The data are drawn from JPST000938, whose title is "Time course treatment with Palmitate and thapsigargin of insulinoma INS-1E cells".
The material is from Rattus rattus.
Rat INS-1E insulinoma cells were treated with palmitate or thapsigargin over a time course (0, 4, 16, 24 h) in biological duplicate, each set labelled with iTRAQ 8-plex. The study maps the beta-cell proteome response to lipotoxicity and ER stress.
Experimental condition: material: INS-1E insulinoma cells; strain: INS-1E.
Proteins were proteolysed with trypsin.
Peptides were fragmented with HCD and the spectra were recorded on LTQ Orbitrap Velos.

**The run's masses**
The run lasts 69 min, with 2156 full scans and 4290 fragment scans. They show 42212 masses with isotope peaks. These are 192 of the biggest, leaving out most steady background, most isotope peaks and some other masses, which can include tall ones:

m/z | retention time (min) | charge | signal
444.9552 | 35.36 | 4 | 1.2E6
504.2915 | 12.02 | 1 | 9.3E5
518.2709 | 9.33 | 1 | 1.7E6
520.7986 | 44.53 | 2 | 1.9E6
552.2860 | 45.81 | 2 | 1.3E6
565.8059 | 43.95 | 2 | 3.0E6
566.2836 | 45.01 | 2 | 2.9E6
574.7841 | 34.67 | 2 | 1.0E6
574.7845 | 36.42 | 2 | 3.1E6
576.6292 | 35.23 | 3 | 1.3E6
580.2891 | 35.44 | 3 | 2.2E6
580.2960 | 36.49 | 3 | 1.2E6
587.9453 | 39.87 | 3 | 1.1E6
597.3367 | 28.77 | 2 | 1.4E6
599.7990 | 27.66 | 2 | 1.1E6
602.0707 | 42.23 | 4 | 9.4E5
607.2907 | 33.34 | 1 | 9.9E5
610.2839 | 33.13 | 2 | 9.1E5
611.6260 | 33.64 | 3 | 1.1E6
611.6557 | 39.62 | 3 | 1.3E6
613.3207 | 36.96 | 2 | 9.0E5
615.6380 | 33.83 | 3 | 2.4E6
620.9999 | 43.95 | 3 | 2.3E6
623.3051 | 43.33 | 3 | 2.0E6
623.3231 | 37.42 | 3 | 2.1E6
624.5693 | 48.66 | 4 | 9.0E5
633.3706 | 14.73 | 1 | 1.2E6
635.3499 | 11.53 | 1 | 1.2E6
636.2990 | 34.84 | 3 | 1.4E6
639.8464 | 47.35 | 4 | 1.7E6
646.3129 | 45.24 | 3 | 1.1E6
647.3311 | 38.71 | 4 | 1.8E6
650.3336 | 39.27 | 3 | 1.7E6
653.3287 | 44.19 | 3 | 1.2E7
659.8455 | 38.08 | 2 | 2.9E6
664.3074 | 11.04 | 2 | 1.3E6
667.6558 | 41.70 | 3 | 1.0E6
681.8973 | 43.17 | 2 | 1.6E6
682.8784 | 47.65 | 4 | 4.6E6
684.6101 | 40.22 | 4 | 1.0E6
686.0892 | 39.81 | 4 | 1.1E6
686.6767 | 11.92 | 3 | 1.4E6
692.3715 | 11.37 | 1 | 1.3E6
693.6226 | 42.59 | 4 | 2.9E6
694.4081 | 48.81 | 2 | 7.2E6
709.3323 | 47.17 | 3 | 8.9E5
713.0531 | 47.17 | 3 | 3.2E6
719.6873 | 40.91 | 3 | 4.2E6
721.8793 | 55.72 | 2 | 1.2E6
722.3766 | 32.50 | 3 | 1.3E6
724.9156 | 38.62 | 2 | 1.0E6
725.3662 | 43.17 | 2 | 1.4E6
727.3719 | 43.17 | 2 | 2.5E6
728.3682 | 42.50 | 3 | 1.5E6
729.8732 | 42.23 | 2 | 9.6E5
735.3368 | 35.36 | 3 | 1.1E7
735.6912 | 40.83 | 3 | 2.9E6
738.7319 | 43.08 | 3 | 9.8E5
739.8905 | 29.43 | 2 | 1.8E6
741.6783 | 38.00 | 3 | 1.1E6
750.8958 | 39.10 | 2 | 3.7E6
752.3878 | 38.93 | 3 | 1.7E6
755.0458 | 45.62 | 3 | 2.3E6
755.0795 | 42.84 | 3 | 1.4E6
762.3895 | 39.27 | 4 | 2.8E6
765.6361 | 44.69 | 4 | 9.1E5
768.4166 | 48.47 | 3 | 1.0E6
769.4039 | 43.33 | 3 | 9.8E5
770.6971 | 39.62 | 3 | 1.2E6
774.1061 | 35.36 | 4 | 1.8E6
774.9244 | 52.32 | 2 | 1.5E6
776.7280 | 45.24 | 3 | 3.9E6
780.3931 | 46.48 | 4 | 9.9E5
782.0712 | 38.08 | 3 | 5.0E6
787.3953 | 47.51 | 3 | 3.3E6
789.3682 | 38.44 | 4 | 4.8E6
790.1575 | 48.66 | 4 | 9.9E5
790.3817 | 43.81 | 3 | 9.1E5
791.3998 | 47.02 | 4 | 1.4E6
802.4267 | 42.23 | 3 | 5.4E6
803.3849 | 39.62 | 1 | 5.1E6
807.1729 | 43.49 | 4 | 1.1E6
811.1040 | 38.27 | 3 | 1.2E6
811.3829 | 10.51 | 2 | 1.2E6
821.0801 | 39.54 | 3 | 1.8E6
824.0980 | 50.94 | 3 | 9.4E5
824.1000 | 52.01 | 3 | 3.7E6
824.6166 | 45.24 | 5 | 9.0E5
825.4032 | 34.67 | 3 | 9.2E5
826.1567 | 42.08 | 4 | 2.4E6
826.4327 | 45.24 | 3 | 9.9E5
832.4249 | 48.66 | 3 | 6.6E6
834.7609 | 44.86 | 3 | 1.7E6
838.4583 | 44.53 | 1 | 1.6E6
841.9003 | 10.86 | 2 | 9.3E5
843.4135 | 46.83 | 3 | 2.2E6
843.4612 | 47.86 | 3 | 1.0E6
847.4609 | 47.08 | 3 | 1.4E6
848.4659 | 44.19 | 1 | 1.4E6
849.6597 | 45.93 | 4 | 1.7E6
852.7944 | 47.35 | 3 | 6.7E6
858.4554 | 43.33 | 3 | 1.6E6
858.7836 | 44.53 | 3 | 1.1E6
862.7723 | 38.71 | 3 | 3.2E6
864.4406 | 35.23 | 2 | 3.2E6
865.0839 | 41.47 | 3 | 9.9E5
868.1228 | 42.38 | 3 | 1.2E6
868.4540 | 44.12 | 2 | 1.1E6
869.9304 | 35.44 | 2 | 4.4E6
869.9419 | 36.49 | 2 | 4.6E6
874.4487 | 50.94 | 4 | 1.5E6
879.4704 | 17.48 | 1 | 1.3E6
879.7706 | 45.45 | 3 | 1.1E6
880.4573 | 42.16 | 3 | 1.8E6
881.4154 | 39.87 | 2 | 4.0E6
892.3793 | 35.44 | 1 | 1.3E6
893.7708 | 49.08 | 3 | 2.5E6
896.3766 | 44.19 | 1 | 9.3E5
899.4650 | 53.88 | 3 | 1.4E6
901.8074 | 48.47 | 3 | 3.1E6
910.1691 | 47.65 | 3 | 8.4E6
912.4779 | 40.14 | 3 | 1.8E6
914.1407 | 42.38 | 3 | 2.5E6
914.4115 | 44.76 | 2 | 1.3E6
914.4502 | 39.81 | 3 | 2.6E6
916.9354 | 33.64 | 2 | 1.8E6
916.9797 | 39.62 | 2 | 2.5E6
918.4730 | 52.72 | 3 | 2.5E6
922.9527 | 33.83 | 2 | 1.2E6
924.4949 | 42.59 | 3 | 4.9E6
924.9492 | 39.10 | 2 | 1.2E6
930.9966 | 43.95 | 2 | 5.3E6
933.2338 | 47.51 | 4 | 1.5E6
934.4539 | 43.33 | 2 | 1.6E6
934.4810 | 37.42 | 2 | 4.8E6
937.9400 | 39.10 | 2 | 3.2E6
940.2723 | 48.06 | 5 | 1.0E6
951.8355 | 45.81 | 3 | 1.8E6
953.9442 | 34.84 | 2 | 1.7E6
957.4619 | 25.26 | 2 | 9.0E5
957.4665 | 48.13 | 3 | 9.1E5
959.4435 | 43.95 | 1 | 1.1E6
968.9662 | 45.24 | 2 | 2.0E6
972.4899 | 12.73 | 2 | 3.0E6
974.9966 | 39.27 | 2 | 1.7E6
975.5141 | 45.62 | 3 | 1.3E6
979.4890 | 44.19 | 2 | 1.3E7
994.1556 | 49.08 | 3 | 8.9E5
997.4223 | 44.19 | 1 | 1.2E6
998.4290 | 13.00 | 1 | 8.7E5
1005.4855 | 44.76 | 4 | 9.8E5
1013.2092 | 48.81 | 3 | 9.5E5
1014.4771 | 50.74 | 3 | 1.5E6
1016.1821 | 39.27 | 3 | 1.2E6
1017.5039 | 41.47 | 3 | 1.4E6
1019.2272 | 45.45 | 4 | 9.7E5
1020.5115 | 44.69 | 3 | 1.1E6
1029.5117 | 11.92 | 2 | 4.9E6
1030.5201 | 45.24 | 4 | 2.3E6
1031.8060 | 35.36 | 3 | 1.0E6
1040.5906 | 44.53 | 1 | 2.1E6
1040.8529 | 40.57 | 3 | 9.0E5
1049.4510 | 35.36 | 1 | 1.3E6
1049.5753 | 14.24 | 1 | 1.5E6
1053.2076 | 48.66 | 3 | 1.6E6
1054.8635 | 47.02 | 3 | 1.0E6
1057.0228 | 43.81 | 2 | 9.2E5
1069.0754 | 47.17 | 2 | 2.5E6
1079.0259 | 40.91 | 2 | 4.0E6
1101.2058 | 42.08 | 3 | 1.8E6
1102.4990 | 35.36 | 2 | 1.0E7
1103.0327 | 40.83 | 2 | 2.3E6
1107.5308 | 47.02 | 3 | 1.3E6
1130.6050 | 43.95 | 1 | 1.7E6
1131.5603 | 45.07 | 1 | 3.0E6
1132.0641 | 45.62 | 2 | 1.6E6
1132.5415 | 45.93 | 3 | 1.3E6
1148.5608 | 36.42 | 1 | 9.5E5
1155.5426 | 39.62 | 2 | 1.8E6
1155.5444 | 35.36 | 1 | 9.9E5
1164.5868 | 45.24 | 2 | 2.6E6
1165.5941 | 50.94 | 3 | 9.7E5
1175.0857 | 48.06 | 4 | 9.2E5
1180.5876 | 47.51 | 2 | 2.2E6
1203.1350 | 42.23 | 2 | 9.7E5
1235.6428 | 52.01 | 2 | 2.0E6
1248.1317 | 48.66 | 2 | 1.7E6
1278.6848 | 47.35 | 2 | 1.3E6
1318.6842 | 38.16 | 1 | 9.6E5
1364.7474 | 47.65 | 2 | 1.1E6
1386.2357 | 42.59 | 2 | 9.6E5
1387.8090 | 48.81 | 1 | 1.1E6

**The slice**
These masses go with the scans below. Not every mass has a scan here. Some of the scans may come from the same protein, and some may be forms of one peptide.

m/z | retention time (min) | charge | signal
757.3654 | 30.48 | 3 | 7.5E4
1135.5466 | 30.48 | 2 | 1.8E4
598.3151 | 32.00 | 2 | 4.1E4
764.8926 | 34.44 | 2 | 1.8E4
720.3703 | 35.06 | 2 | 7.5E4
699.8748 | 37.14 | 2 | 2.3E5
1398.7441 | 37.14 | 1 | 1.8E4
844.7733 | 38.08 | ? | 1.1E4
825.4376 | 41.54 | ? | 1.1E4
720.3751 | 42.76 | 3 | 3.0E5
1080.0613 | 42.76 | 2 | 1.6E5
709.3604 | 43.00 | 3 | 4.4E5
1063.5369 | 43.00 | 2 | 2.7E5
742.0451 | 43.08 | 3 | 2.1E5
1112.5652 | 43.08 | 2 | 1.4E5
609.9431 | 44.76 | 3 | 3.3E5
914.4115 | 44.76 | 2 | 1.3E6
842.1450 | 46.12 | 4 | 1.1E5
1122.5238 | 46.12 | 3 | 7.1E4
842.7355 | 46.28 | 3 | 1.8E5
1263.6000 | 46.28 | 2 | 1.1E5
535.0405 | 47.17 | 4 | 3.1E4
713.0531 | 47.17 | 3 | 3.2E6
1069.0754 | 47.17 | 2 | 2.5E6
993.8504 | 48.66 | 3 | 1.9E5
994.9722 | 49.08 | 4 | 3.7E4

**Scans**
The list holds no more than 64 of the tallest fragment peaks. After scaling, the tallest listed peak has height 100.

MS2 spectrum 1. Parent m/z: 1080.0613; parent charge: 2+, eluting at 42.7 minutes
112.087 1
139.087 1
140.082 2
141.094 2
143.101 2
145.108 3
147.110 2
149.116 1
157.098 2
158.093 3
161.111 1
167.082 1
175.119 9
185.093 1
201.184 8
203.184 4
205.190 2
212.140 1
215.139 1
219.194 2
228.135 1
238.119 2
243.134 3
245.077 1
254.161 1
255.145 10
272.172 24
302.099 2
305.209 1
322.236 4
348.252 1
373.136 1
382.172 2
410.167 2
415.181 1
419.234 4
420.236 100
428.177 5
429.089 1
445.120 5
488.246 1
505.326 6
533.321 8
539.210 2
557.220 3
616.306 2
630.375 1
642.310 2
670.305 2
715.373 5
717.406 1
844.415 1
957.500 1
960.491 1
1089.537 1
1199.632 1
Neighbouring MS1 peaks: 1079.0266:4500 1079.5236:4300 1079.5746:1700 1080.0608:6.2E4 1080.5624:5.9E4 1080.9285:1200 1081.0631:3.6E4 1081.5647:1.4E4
Best candidate: [+304.2054]-DLPSAGDEILEVQSEPR
Certainty: 99%
Alternative assignments: none close
Fragment matches: {"112.087": "Imm-R-NH3", "157.098": "int. PS-CO", "158.093": "y(1)-NH3", "167.082": "int. PS-H2O", "175.119": "y(1)", "185.093": "int. PS", "215.139": "int. EI-CO", "228.135": "int. VQ", "243.134": "int. EI", "245.077": "int. DE", "254.161": "y(2)-H2O", "255.145": "y(2)-NH3", "272.172": "y(2)", "302.099": "int. GDE", "305.209": "intact tag", "373.136": "int. AGDE", "415.181": "int. GDEI", "420.236": "b(1)", "428.177": "int. PSAGD", "488.246": "y(4)", "505.326": "a(2)", "533.321": "b(2)", "557.220": "int. PSAGDE", "616.306": "y(5)", "630.375": "b(3)", "715.373": "y(6)", "717.406": "b(4)", "844.415": "y(7)", "957.500": "y(8)", "960.491": "b(7)", "1089.537": "b(8)", "1199.632": "y(10)"}

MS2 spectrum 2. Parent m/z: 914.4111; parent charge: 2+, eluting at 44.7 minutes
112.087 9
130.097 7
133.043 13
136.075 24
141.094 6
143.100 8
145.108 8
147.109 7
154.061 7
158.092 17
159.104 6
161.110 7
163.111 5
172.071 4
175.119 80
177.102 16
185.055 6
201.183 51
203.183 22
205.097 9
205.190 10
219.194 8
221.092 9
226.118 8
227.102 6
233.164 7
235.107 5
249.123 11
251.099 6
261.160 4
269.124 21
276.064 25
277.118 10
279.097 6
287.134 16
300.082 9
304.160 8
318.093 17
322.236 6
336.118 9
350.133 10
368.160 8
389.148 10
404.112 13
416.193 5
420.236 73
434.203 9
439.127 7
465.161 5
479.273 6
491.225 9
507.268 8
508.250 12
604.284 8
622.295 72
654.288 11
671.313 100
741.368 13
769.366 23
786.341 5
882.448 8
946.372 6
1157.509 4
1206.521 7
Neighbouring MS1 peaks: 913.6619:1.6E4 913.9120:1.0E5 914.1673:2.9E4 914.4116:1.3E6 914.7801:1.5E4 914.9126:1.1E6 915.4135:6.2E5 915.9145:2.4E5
Best candidate: [+304.2054]-DSDFLC[+57.0215]DYGFER
Certainty: 99%
Alternative assignments: none close
Fragment matches: {"112.087": "Imm-R-NH3", "133.043": "Imm-C(cam)", "136.075": "Imm-Y", "158.092": "y(1)-NH3", "175.119": "y(1)", "177.102": "int. GF-CO", "205.097": "int. GF", "221.092": "int. YG", "233.164": "int. FL-CO", "249.123": "int. FE-CO", "251.099": "int. DY-CO", "261.160": "int. FL", "276.064": "int. C[+57.0215]D", "277.118": "int. FE", "279.097": "int. DY", "287.134": "y(2)-NH3", "304.160": "y(2)", "336.118": "int. DYG", "350.133": "int. SDF", "368.160": "int. YGF", "389.148": "int. LC[+57.0215]D", "420.236": "b(1)", "434.203": "y(3)-NH3", "439.127": "int. C[+57.0215]DY", "479.273": "a(2)", "491.225": "y(4)-NH3", "507.268": "b(2)", "508.250": "y(4)", "604.284": "b(3)-H2O", "622.295": "b(3)", "654.288": "y(5)-NH3", "671.313": "y(5)", "741.368": "a(4)", "769.366": "b(4)", "786.341": "y(6)", "882.448": "b(5)", "946.372": "y(7)", "1157.509": "b(7)", "1206.521": "y(9)"}

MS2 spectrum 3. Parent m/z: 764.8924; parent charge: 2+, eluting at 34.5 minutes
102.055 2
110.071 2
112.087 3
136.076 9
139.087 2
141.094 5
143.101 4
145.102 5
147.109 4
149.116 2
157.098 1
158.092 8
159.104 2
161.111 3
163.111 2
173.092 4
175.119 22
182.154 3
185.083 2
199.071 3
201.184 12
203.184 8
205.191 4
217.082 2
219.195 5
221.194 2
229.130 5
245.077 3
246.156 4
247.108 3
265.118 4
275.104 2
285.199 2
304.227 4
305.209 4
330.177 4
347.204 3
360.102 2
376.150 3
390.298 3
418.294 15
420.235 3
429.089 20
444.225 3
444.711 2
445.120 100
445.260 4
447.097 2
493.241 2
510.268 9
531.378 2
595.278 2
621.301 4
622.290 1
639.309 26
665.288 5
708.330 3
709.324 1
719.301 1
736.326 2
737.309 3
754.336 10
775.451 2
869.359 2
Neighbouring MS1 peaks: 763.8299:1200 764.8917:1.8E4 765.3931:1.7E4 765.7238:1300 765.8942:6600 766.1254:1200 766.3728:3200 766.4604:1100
Best candidate: [+304.2054]-LIEDN[+0.9840]EYTAR
Certainty: 50%
Alternative assignments: [+304.2054]-IIEDN[+0.9840]EYTAR (50%)
Mass alone cannot separate the I and L versions.
Fragment matches, assuming the first: {"102.055": "Imm-E", "112.087": "Imm-R-NH3", "136.076": "Imm-Y", "158.092": "y(1)-NH3", "175.119": "y(1)", "229.130": "y(2)-NH3", "246.156": "y(2)", "305.209": "intact tag", "330.177": "y(3)-NH3", "347.204": "y(3)", "360.102": "int. EDN[+0.9840]", "390.298": "a(1)", "418.294": "b(1)", "493.241": "y(4)-NH3", "510.268": "y(4)", "531.378": "b(2)", "621.301": "y(5)-H2O", "622.290": "y(5)-NH3", "639.309": "y(5)", "736.326": "y(6)-H2O", "737.309": "y(6)-NH3", "754.336": "y(6)", "775.451": "b(4)", "869.359": "y(7)"}

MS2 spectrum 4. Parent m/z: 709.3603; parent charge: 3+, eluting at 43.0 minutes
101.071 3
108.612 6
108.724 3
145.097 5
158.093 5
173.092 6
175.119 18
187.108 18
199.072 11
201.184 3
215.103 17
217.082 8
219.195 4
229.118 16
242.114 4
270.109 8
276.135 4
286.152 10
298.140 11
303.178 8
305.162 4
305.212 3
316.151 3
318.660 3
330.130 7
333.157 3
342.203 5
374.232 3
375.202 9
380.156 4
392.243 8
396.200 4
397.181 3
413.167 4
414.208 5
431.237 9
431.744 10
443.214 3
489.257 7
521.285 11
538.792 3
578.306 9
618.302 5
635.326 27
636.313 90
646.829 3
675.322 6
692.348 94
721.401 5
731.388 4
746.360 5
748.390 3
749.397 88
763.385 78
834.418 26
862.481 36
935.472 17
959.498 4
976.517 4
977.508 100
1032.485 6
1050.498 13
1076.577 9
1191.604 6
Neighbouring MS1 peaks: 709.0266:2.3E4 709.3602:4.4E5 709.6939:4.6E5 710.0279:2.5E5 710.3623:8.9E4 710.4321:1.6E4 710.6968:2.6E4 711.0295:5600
Best candidate: [+304.2054]-SEDLLDVDTAAGGFQQR
Certainty: 99%
Alternative assignments: none close
Fragment matches: {"101.071": "Imm-Q", "145.097": "int. TA-CO", "158.093": "y(1)-NH3", "173.092": "int. TA", "175.119": "y(1)", "187.108": "int. DV-CO", "199.072": "int. DT-H2O", "215.103": "int. DV", "217.082": "int. DT", "229.118": "int. DL", "276.135": "int. FQ", "286.152": "y(2)-NH3", "298.140": "int. VDT-H2O", "303.178": "y(2)", "305.212": "intact tag", "316.151": "int. VDT", "330.130": "int. DVD", "333.157": "int. GFQ", "342.203": "int. DLL", "392.243": "b(1)", "414.208": "y(3)-NH3", "431.237": "y(3)", "443.214": "int. LDVD", "521.285": "b(2)", "578.306": "y(4)", "618.302": "b(3)-H2O", "635.326": "y(5)", "636.313": "b(3)", "675.322": "y(6)-NH3", "692.348": "y(6)", "721.401": "a(4)", "731.388": "b(4)-H2O", "746.360": "y(7)-NH3", "749.397": "b(4)", "763.385": "y(7)", "834.418": "y(8)", "862.481": "b(5)", "935.472": "y(9)", "959.498": "b(6)-H2O", "977.508": "b(6)", "1032.485": "y(10)-H2O", "1050.498": "y(10)", "1076.577": "b(7)", "1191.604": "b(8)"}

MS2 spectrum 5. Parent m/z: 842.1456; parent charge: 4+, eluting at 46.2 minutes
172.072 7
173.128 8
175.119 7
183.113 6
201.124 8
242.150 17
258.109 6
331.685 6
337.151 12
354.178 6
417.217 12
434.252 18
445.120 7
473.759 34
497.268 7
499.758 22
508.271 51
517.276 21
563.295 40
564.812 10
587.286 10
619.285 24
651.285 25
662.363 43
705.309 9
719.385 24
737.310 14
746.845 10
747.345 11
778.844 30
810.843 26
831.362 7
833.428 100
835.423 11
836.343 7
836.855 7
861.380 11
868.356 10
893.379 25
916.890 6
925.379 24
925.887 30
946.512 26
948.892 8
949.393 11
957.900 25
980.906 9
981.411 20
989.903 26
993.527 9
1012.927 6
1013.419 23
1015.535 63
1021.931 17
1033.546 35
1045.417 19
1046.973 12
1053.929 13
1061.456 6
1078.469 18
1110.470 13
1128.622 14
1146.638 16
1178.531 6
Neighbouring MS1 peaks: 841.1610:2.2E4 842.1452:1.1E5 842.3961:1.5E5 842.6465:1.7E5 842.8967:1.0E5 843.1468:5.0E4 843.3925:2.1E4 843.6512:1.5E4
Best candidate: [+304.2054]-EEVGNISILQENDFGDFGM[+15.9949]DDREIM[+15.9949]R
Certainty: 99%
Alternative assignments: none close
Fragment matches: {"172.072": "int. GN", "173.128": "int. IS-CO", "175.119": "y(1)", "183.113": "int. IS-H2O", "201.124": "int. IS", "242.150": "int. LQ", "258.109": "int. QE", "434.252": "b(1)", "563.295": "b(2)", "619.285": "y(10)-CH4SO++", "651.285": "y(10)++", "662.363": "b(3)", "705.309": "y(12)-CH4SO++", "719.385": "b(4)", "737.310": "y(12)++", "778.844": "y(13)-CH4SO++", "810.843": "y(13)++", "833.428": "b(5)", "868.356": "y(14)++", "893.379": "y(15)-CH4SO++", "925.379": "y(15)++", "925.887": "y(15)++ iso1", "946.512": "b(6)", "957.900": "y(16)-CH4SO++", "980.906": "y(16)-H2O++", "981.411": "y(16)-H2O++ iso1", "989.903": "y(16)++", "1015.535": "b(7)-H2O", "1021.931": "y(17)-CH4SO++", "1033.546": "b(7)", "1045.417": "y(17)-NH3++", "1053.929": "y(17)++", "1078.469": "y(18)-CH4SO++", "1110.470": "y(18)++", "1128.622": "b(8)-H2O", "1146.638": "b(8)"}

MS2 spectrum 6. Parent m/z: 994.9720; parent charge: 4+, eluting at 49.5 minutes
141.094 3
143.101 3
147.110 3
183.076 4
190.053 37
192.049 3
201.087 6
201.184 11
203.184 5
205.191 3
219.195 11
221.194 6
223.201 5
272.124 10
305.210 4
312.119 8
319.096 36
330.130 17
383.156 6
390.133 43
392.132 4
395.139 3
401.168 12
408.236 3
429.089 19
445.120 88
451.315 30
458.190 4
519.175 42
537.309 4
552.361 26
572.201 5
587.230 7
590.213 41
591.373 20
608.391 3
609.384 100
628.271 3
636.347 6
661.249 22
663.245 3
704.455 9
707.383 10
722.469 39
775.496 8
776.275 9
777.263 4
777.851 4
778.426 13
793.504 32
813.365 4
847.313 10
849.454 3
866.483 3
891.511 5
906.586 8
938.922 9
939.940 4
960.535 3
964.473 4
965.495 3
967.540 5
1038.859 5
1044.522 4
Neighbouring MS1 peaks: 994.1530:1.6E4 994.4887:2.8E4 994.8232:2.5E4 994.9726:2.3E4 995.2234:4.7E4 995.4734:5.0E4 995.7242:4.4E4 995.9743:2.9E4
Best candidate: [+42.0106]-M[+15.9949]EAEAADAPPGRVEAALSC[+57.0215]FSFNQDC[+57.0215]TSLAIGTK[+304.2054]
Certainty: 90%
Alternative assignments: none close
Fragment matches: {"183.076": "int. EA-H2O", "190.053": "b(1)", "201.087": "int. EA", "272.124": "int. AEA", "305.210": "intact tag", "312.119": "int. EAE-H2O", "319.096": "b(2)", "330.130": "int. EAE", "390.133": "b(3)", "395.139": "int. SC[+57.0215]F", "401.168": "int. EAEA", "408.236": "int. PPGR", "451.315": "y(1)", "519.175": "b(4)", "552.361": "y(2)", "572.201": "b(5)-H2O", "590.213": "b(5)", "591.373": "y(3)-H2O", "609.384": "y(3)", "636.347": "int. PPGRVE", "661.249": "b(6)", "704.455": "y(4)-H2O", "722.469": "y(4)", "775.496": "y(5)-H2O", "776.275": "b(7)", "793.504": "y(5)", "847.313": "b(8)", "906.586": "y(6)"}

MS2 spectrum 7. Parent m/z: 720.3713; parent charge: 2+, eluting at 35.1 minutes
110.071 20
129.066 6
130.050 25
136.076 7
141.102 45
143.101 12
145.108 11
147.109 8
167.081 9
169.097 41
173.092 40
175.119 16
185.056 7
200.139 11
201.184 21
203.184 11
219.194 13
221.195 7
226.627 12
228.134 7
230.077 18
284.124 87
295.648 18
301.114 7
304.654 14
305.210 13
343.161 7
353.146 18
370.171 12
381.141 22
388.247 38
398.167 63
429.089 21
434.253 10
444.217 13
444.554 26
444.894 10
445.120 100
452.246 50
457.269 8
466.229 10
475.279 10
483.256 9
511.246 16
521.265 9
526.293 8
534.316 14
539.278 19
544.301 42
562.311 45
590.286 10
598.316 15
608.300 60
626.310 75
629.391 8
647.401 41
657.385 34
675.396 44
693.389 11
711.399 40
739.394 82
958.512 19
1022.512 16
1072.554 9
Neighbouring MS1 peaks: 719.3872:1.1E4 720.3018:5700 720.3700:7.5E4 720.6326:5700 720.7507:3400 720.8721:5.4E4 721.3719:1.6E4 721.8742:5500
Best candidate: [+304.2054]-M[+15.9949]SSLPADNLAT
Certainty: 99%
Alternative assignments: none close
Fragment matches: {"173.092": "y(2)-H2O", "284.124": "int. PAD", "301.114": "int. ADN", "305.210": "intact tag", "343.161": "int. DNL", "398.167": "int. PADN", "452.246": "b(1)", "475.279": "b(2)-CH4SO", "511.246": "int. PADNL", "521.265": "b(2)-H2O", "539.278": "b(2)", "562.311": "b(3)-CH4SO", "598.316": "a(3)", "608.300": "b(3)-H2O", "626.310": "b(3)", "675.396": "b(4)-CH4SO", "711.399": "a(4)", "739.394": "b(4)", "958.512": "b(7)-CH4SO", "1022.512": "b(7)", "1072.554": "b(8)-CH4SO"}

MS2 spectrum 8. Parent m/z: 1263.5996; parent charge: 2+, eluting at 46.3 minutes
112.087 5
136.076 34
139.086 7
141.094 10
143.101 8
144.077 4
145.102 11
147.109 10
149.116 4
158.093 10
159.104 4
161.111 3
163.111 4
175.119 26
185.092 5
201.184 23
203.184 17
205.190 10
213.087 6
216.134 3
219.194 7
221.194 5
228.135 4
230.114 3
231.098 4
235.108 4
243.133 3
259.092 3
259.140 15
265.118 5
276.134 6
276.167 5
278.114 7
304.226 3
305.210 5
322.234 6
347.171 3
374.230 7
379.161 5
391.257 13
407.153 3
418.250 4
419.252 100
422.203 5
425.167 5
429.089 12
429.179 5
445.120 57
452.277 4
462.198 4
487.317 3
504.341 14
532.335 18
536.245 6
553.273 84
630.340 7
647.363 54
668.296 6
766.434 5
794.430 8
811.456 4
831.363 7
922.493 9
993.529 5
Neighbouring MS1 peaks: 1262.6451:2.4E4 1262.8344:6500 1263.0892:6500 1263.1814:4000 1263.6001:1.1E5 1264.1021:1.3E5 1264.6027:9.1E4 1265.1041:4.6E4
Best candidate: [+304.2054]-NLDFQALEETTEYDGGYTR
Certainty: 99%
Alternative assignments: none close
Fragment matches: {"112.087": "Imm-R-NH3", "136.076": "Imm-Y", "158.093": "y(1)-NH3", "175.119": "y(1)", "213.087": "int. ET-H2O", "231.098": "int. ET", "243.133": "int. LE", "259.092": "int. EE", "259.140": "y(2)-NH3", "265.118": "int. YT", "276.134": "int. FQ", "276.167": "y(2)", "278.114": "int. GGY", "305.210": "intact tag", "347.171": "int. FQA", "379.161": "int. GGYT", "391.257": "a(1)", "419.252": "b(1)", "422.203": "y(3)-NH3", "462.198": "int. DFQA", "504.341": "a(2)", "532.335": "b(2)", "536.245": "y(5)-NH3", "553.273": "y(5)", "630.340": "b(3)-NH3", "647.363": "b(3)", "668.296": "y(6)", "766.434": "a(4)", "794.430": "b(4)", "831.363": "y(7)", "922.493": "b(5)", "993.529": "b(6)"}

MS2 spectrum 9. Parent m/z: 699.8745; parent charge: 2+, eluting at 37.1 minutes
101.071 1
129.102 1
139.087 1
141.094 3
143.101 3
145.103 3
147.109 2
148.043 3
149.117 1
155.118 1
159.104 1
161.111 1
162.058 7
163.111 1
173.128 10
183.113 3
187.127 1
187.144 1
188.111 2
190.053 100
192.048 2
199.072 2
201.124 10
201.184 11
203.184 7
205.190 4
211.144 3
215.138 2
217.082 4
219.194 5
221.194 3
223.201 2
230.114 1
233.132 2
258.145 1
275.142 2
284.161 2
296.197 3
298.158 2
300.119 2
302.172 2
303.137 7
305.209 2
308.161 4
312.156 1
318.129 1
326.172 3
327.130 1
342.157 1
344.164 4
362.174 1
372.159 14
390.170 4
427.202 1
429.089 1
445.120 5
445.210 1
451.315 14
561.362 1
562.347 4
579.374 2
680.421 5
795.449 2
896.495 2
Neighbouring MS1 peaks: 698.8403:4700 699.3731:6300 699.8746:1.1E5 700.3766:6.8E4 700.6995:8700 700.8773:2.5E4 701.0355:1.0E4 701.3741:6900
Best candidate: [+42.0106]-M[+15.9949]ISLTDTQK[+304.2054]
Certainty: 99%
Alternative assignments: none close
Fragment matches: {"101.071": "Imm-Q", "162.058": "a(1)", "173.128": "int. IS-CO", "183.113": "int. IS-H2O", "187.144": "int. LT-CO", "190.053": "b(1)", "199.072": "int. TD-H2O", "201.124": "int. IS", "215.138": "int. LT", "217.082": "int. TD", "230.114": "int. TQ", "275.142": "a(2)", "284.161": "int. SLT-H2O", "300.119": "int. TDT-H2O", "302.172": "int. SLT", "303.137": "b(2)", "305.209": "intact tag", "318.129": "int. TDT", "326.172": "b(3)-CH4SO", "362.174": "a(3)", "372.159": "b(3)-H2O", "390.170": "b(3)", "451.315": "y(1)", "561.362": "y(2)-H2O", "562.347": "y(2)-NH3", "579.374": "y(2)", "680.421": "y(3)", "795.449": "y(4)", "896.495": "y(5)"}

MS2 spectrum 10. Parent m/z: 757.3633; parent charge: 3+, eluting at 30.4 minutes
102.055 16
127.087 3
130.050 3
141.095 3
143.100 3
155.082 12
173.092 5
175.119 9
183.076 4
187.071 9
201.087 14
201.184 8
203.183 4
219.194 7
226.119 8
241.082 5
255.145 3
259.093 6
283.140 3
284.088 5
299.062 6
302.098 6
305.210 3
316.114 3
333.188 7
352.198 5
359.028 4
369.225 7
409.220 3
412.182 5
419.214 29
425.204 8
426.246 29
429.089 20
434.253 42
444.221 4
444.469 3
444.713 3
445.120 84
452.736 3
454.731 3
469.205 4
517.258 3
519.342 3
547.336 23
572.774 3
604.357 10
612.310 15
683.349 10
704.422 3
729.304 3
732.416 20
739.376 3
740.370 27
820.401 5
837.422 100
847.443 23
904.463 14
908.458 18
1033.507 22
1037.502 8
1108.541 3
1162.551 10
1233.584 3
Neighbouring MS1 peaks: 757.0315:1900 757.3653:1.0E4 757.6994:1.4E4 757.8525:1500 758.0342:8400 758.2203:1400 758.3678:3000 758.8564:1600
Best candidate: [+304.2054]-ELGQDGEEAEAPGAGEGPPR
Certainty: 99%
Alternative assignments: none close
Fragment matches: {"102.055": "Imm-E", "127.087": "int. PG-CO", "155.082": "int. PG", "173.092": "int. EA-CO", "175.119": "y(1)", "183.076": "int. EA-H2O", "187.071": "int. GE", "201.087": "int. EA", "226.119": "int. APG", "241.082": "int. EE-H2O", "255.145": "y(2)-NH3", "259.093": "int. EE", "283.140": "int. PGAG", "284.088": "int. DGE-H2O", "302.098": "int. DGE", "305.210": "intact tag", "316.114": "int. GEE", "352.198": "y(3)-NH3", "369.225": "y(3)", "409.220": "y(4)-NH3", "412.182": "int. PGAGE", "419.214": "y(9)++", "426.246": "y(4)", "434.253": "b(1)", "454.731": "y(10)++", "469.205": "int. PGAGEG", "519.342": "a(2)", "547.336": "b(2)", "604.357": "b(3)", "612.310": "y(6)", "683.349": "y(7)", "704.422": "a(4)", "732.416": "b(4)", "740.370": "y(8)", "820.401": "y(9)-NH3", "837.422": "y(9)", "847.443": "b(5)", "904.463": "b(6)", "908.458": "y(10)", "1033.507": "b(7)", "1037.502": "y(11)", "1108.541": "y(12)", "1162.551": "b(8)", "1233.584": "b(9)"}

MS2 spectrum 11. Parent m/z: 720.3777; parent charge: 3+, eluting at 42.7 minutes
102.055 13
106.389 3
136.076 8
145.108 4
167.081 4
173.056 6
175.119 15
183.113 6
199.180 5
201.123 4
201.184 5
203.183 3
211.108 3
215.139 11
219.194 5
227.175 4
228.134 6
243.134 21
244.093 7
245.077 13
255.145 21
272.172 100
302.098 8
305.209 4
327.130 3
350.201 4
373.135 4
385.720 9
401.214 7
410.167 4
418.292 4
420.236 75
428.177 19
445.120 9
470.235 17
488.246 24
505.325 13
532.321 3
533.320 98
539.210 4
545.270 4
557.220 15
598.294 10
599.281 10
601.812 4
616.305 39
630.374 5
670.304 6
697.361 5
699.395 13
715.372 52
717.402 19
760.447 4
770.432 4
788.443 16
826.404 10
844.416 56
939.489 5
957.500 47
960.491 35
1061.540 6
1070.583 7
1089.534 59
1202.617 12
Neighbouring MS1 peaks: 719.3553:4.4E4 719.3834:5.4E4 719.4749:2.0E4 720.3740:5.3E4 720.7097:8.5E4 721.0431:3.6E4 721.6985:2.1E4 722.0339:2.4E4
The same neutral mass as scan 1, in a different charge state and at about the same time. The peaks in common include that scan's b(8), y(1), y(2), y(4), y(5), y(6), y(7) and y(8).
Best candidate: [+304.2054]-DLPSAGDEILEVQSEPR
Certainty: 99%
Alternative assignments: none close
Fragment matches: {"102.055": "Imm-E", "173.056": "int. GD", "175.119": "y(1)", "199.180": "int. IL-CO", "215.139": "int. EI-CO", "227.175": "int. IL", "228.134": "int. VQ", "243.134": "int. EI", "244.093": "int. AGD", "245.077": "int. DE", "255.145": "y(2)-NH3", "272.172": "y(2)", "302.098": "int. GDE", "305.209": "intact tag", "373.135": "int. AGDE", "401.214": "y(3)", "420.236": "b(1)", "428.177": "int. PSAGD", "470.235": "y(4)-H2O", "488.246": "y(4)", "505.325": "a(2)", "533.320": "b(2)", "557.220": "int. PSAGDE", "598.294": "y(5)-H2O", "599.281": "y(5)-NH3", "616.305": "y(5)", "630.374": "b(3)", "697.361": "y(6)-H2O", "699.395": "b(4)-H2O", "715.372": "y(6)", "717.402": "b(4)", "760.447": "a(5)", "770.432": "b(5)-H2O", "788.443": "b(5)", "826.404": "y(7)-H2O", "844.416": "y(7)", "939.489": "y(8)-H2O", "957.500": "y(8)", "960.491": "b(7)", "1061.540": "a(8)", "1070.583": "y(9)", "1089.534": "b(8)", "1202.617": "b(9)"}

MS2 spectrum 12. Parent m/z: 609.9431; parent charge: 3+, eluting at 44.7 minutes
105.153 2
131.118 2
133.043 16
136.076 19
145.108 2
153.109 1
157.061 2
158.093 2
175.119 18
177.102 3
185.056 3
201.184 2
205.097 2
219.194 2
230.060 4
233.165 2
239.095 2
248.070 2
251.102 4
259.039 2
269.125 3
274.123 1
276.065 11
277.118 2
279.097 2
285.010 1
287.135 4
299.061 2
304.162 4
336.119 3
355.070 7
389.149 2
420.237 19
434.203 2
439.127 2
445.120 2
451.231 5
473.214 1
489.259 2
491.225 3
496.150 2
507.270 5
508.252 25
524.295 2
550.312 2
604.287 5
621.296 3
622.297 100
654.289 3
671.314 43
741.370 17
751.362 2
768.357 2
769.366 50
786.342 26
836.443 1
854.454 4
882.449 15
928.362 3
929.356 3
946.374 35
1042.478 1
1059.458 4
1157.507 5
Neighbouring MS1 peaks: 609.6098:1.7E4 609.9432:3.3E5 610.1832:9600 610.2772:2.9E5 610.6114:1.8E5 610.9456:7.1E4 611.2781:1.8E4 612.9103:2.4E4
The same neutral mass as scan 2, in a different charge state and at about the same time. Recurring here: that scan's b(5), b(7), y(1), y(2), y(4), y(5), y(6) and y(7).
Best candidate: [+304.2054]-DSDFLC[+57.0215]DYGFER
Certainty: 99%
Alternative assignments: none close
Fragment matches: {"133.043": "Imm-C(cam)", "136.076": "Imm-Y", "158.093": "y(1)-NH3", "175.119": "y(1)", "177.102": "int. GF-CO", "205.097": "int. GF", "248.070": "int. C[+57.0215]D-CO", "251.102": "int. DY-CO", "274.123": "int. LC[+57.0215]", "276.065": "int. C[+57.0215]D", "277.118": "int. FE", "279.097": "int. DY", "287.135": "y(2)-NH3", "304.162": "y(2)", "336.119": "int. DYG", "389.149": "int. LC[+57.0215]D", "420.237": "b(1)", "434.203": "y(3)-NH3", "439.127": "int. C[+57.0215]DY", "451.231": "y(3)", "489.259": "b(2)-H2O", "491.225": "y(4)-NH3", "496.150": "int. C[+57.0215]DYG", "507.270": "b(2)", "508.252": "y(4)", "622.297": "b(3)", "654.289": "y(5)-NH3", "671.314": "y(5)", "741.370": "a(4)", "751.362": "b(4)-H2O", "769.366": "b(4)", "786.342": "y(6)", "854.454": "a(5)", "882.449": "b(5)", "928.362": "y(7)-H2O", "929.356": "y(7)-NH3", "946.374": "y(7)", "1042.478": "b(6)", "1059.458": "y(8)", "1157.507": "b(7)"}

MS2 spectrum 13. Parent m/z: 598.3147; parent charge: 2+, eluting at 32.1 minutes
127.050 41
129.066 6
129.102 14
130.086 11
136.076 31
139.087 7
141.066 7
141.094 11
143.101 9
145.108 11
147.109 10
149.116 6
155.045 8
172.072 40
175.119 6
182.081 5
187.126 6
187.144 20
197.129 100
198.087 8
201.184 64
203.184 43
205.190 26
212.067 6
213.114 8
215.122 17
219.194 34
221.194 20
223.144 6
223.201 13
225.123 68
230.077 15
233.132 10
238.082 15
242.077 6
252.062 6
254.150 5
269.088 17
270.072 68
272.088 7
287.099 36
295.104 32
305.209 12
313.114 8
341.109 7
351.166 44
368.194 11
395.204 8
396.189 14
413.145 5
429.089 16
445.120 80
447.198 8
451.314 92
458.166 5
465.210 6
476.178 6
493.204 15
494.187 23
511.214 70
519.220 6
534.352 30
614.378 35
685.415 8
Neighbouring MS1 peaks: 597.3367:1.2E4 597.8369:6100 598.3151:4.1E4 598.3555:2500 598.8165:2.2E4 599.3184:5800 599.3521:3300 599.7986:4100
Best candidate: unassigned

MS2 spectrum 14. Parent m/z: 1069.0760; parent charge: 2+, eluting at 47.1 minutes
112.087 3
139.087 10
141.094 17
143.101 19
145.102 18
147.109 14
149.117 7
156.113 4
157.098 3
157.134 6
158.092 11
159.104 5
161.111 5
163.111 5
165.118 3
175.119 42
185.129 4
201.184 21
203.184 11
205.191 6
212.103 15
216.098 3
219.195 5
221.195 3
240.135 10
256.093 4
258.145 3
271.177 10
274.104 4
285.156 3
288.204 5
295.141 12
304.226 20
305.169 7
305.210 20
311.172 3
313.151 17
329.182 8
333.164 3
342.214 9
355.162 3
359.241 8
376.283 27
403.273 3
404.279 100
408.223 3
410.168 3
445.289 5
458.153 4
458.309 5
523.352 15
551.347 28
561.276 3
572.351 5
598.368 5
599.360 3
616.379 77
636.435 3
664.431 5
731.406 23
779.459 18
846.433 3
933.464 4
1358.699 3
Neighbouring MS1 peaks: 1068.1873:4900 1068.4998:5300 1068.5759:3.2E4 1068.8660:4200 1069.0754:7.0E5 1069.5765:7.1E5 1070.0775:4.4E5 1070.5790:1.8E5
Best candidate: [+304.2054]-VFLDPNTLSDDGTVALR
Certainty: 99%
Alternative assignments: none close
Fragment matches: {"112.087": "Imm-R-NH3", "157.134": "int. AL-CO", "158.092": "y(1)-NH3", "175.119": "y(1)", "185.129": "int. AL", "212.103": "int. PN", "216.098": "int. NT", "240.135": "int. GTV-H2O", "256.093": "int. DGT-H2O", "258.145": "int. GTV", "271.177": "y(2)-NH3", "274.104": "int. DGT", "288.204": "y(2)", "295.141": "int. PNT-H2O", "305.210": "intact tag", "311.172": "int. NTL-H2O", "313.151": "int. PNT", "329.182": "int. NTL", "342.214": "y(3)-NH3", "359.241": "y(3)", "376.283": "a(1)", "404.279": "b(1)", "458.309": "y(4)", "523.352": "a(2)", "551.347": "b(2)", "598.368": "y(6)-H2O", "616.379": "y(6)", "636.435": "a(3)", "664.431": "b(3)", "731.406": "y(7)", "779.459": "b(4)", "846.433": "y(8)", "933.464": "y(9)", "1358.699": "y(13)"}

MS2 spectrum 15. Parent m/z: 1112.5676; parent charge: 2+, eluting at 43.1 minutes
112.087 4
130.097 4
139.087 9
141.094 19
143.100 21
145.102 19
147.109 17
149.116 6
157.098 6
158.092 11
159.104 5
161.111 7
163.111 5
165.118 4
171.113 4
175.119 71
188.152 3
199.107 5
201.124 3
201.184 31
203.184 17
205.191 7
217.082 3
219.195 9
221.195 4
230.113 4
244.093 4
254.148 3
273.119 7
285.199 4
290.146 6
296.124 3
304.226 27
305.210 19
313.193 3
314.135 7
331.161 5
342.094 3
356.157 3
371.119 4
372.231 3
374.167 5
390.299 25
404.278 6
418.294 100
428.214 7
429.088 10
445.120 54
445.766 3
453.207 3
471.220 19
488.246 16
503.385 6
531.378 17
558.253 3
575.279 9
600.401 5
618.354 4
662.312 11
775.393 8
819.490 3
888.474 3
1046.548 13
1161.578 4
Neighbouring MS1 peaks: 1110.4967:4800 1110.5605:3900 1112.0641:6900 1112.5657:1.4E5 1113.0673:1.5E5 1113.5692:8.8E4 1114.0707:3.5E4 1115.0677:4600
Best candidate: [+304.2054]-LLSSNEDDASILSSPTDR
Certainty: 99%
Alternative assignments: none close
Fragment matches: {"112.087": "Imm-R-NH3", "158.092": "y(1)-NH3", "171.113": "int. PT-CO", "175.119": "y(1)", "199.107": "int. PT", "201.124": "int. LS", "217.082": "int. TD", "244.093": "int. NE", "273.119": "y(2)-NH3", "290.146": "y(2)", "296.124": "int. PTD-H2O", "305.210": "intact tag", "314.135": "int. PTD", "374.167": "y(3)-NH3", "390.299": "a(1)", "418.294": "b(1)", "471.220": "y(4)-NH3", "488.246": "y(4)", "503.385": "a(2)", "531.378": "b(2)", "558.253": "y(5)-NH3", "575.279": "y(5)", "600.401": "b(3)-H2O", "662.312": "y(6)", "775.393": "y(7)", "819.490": "b(5)", "888.474": "y(8)", "1046.548": "y(10)", "1161.578": "y(11)"}

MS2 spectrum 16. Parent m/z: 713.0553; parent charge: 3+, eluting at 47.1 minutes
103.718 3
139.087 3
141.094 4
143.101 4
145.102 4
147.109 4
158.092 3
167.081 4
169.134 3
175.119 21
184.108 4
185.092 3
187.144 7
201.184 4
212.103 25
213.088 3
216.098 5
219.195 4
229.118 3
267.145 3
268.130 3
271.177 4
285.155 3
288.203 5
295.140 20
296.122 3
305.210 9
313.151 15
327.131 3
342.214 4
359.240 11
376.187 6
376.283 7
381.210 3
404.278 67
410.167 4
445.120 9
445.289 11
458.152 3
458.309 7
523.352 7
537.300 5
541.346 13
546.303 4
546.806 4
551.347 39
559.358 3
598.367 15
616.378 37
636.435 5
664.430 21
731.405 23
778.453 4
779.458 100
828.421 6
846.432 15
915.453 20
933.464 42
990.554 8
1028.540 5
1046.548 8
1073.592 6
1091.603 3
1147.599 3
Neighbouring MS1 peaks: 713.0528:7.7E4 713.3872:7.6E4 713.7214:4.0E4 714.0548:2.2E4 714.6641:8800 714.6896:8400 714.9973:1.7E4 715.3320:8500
Same neutral mass as scan 14, at another charge and at about the same time. Shared peaks include that scan's y(1), y(2), y(3), y(4), y(6), y(7), y(8) and y(9).
Best candidate: [+304.2054]-VFLDPNTLSDDGTVALR
Certainty: 99%
Alternative assignments: none close
Fragment matches: {"158.092": "y(1)-NH3", "175.119": "y(1)", "184.108": "int. PN-CO", "185.092": "int. DP-CO", "212.103": "int. PN", "213.088": "int. DP", "216.098": "int. NT", "229.118": "int. LD", "271.177": "y(2)-NH3", "288.203": "y(2)", "295.140": "int. PNT-H2O", "305.210": "intact tag", "313.151": "int. PNT", "327.131": "int. DPN", "342.214": "y(3)-NH3", "359.240": "y(3)", "376.187": "int. FLD", "376.283": "a(1)", "404.278": "b(1)", "458.309": "y(4)", "523.352": "a(2)", "541.346": "y(5)-H2O", "551.347": "b(2)", "559.358": "y(5)", "598.367": "y(6)-H2O", "616.378": "y(6)", "636.435": "a(3)", "664.430": "b(3)", "731.405": "y(7)", "779.458": "b(4)", "828.421": "y(8)-H2O", "846.432": "y(8)", "915.453": "y(9)-H2O", "933.464": "y(9)", "990.554": "b(6)", "1028.540": "y(10)-H2O", "1046.548": "y(10)", "1073.592": "b(7)-H2O", "1091.603": "b(7)", "1147.599": "y(11)"}

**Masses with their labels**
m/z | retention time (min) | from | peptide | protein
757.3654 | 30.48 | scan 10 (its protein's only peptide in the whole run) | [+304.2054]-ELGQDGEEAEAPGAGEGPPR | Nelfe (rests on one peptide)
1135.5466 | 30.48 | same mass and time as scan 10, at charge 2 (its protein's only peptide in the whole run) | [+304.2054]-ELGQDGEEAEAPGAGEGPPR | Nelfe (rests on one peptide)
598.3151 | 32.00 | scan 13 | not assigned | -
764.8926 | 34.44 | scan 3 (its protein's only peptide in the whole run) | [+304.2054]-LIEDN[+0.9840]EYTAR (I or L uncertain) | Yes1 (or a close relative) (rests on one peptide)
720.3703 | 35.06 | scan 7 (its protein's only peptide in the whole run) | [+304.2054]-M[+15.9949]SSLPADNLAT | Adcyap1r1 (rests on one peptide)
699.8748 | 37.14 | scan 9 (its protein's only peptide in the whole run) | [+42.0106]-M[+15.9949]ISLTDTQK[+304.2054] | Golt1b (rests on one peptide)
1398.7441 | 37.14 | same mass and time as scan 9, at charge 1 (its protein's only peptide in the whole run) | [+42.0106]-M[+15.9949]ISLTDTQK[+304.2054] | Golt1b (rests on one peptide)
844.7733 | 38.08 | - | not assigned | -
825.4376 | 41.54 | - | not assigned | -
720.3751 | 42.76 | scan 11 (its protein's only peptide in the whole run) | [+304.2054]-DLPSAGDEILEVQSEPR | Mtif2 (rests on one peptide)
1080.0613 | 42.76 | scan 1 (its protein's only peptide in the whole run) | [+304.2054]-DLPSAGDEILEVQSEPR | Mtif2 (rests on one peptide)
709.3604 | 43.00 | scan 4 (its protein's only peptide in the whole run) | [+304.2054]-SEDLLDVDTAAGGFQQR | Fbxo3 (rests on one peptide)
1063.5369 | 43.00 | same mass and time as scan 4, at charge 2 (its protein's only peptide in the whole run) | [+304.2054]-SEDLLDVDTAAGGFQQR | Fbxo3 (rests on one peptide)
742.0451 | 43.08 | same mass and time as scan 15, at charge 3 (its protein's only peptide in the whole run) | [+304.2054]-LLSSNEDDASILSSPTDR | Med24 (rests on one peptide)
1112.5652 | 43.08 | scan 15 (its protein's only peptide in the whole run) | [+304.2054]-LLSSNEDDASILSSPTDR | Med24 (rests on one peptide)
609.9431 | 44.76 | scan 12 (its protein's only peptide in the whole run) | [+304.2054]-DSDFLC[+57.0215]DYGFER | Sorcs2 (rests on one peptide)
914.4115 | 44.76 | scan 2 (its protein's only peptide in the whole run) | [+304.2054]-DSDFLC[+57.0215]DYGFER | Sorcs2 (rests on one peptide)
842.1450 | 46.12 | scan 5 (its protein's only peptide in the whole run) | [+304.2054]-EEVGNISILQENDFGDFGM[+15.9949]DDREIM[+15.9949]R | Rad21 (rests on one peptide)
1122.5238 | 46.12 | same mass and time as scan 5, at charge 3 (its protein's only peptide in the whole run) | [+304.2054]-EEVGNISILQENDFGDFGM[+15.9949]DDREIM[+15.9949]R | Rad21 (rests on one peptide)
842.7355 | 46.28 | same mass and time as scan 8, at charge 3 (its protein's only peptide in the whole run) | [+304.2054]-NLDFQALEETTEYDGGYTR | Ube3a (rests on one peptide)
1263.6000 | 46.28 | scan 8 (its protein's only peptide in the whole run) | [+304.2054]-NLDFQALEETTEYDGGYTR | Ube3a (rests on one peptide)
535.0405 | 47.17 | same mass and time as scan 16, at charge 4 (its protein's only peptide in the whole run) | [+304.2054]-VFLDPNTLSDDGTVALR | Prep (rests on one peptide)
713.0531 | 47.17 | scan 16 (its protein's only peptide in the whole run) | [+304.2054]-VFLDPNTLSDDGTVALR | Prep (rests on one peptide)
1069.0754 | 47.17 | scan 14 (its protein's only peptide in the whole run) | [+304.2054]-VFLDPNTLSDDGTVALR | Prep (rests on one peptide)
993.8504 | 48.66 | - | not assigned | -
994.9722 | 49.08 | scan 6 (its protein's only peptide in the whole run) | [+42.0106]-M[+15.9949]EAEAADAPPGRVEAALSC[+57.0215]FSFNQDC[+57.0215]TSLAIGTK[+304.2054] | Wipi1 (rests on one peptide)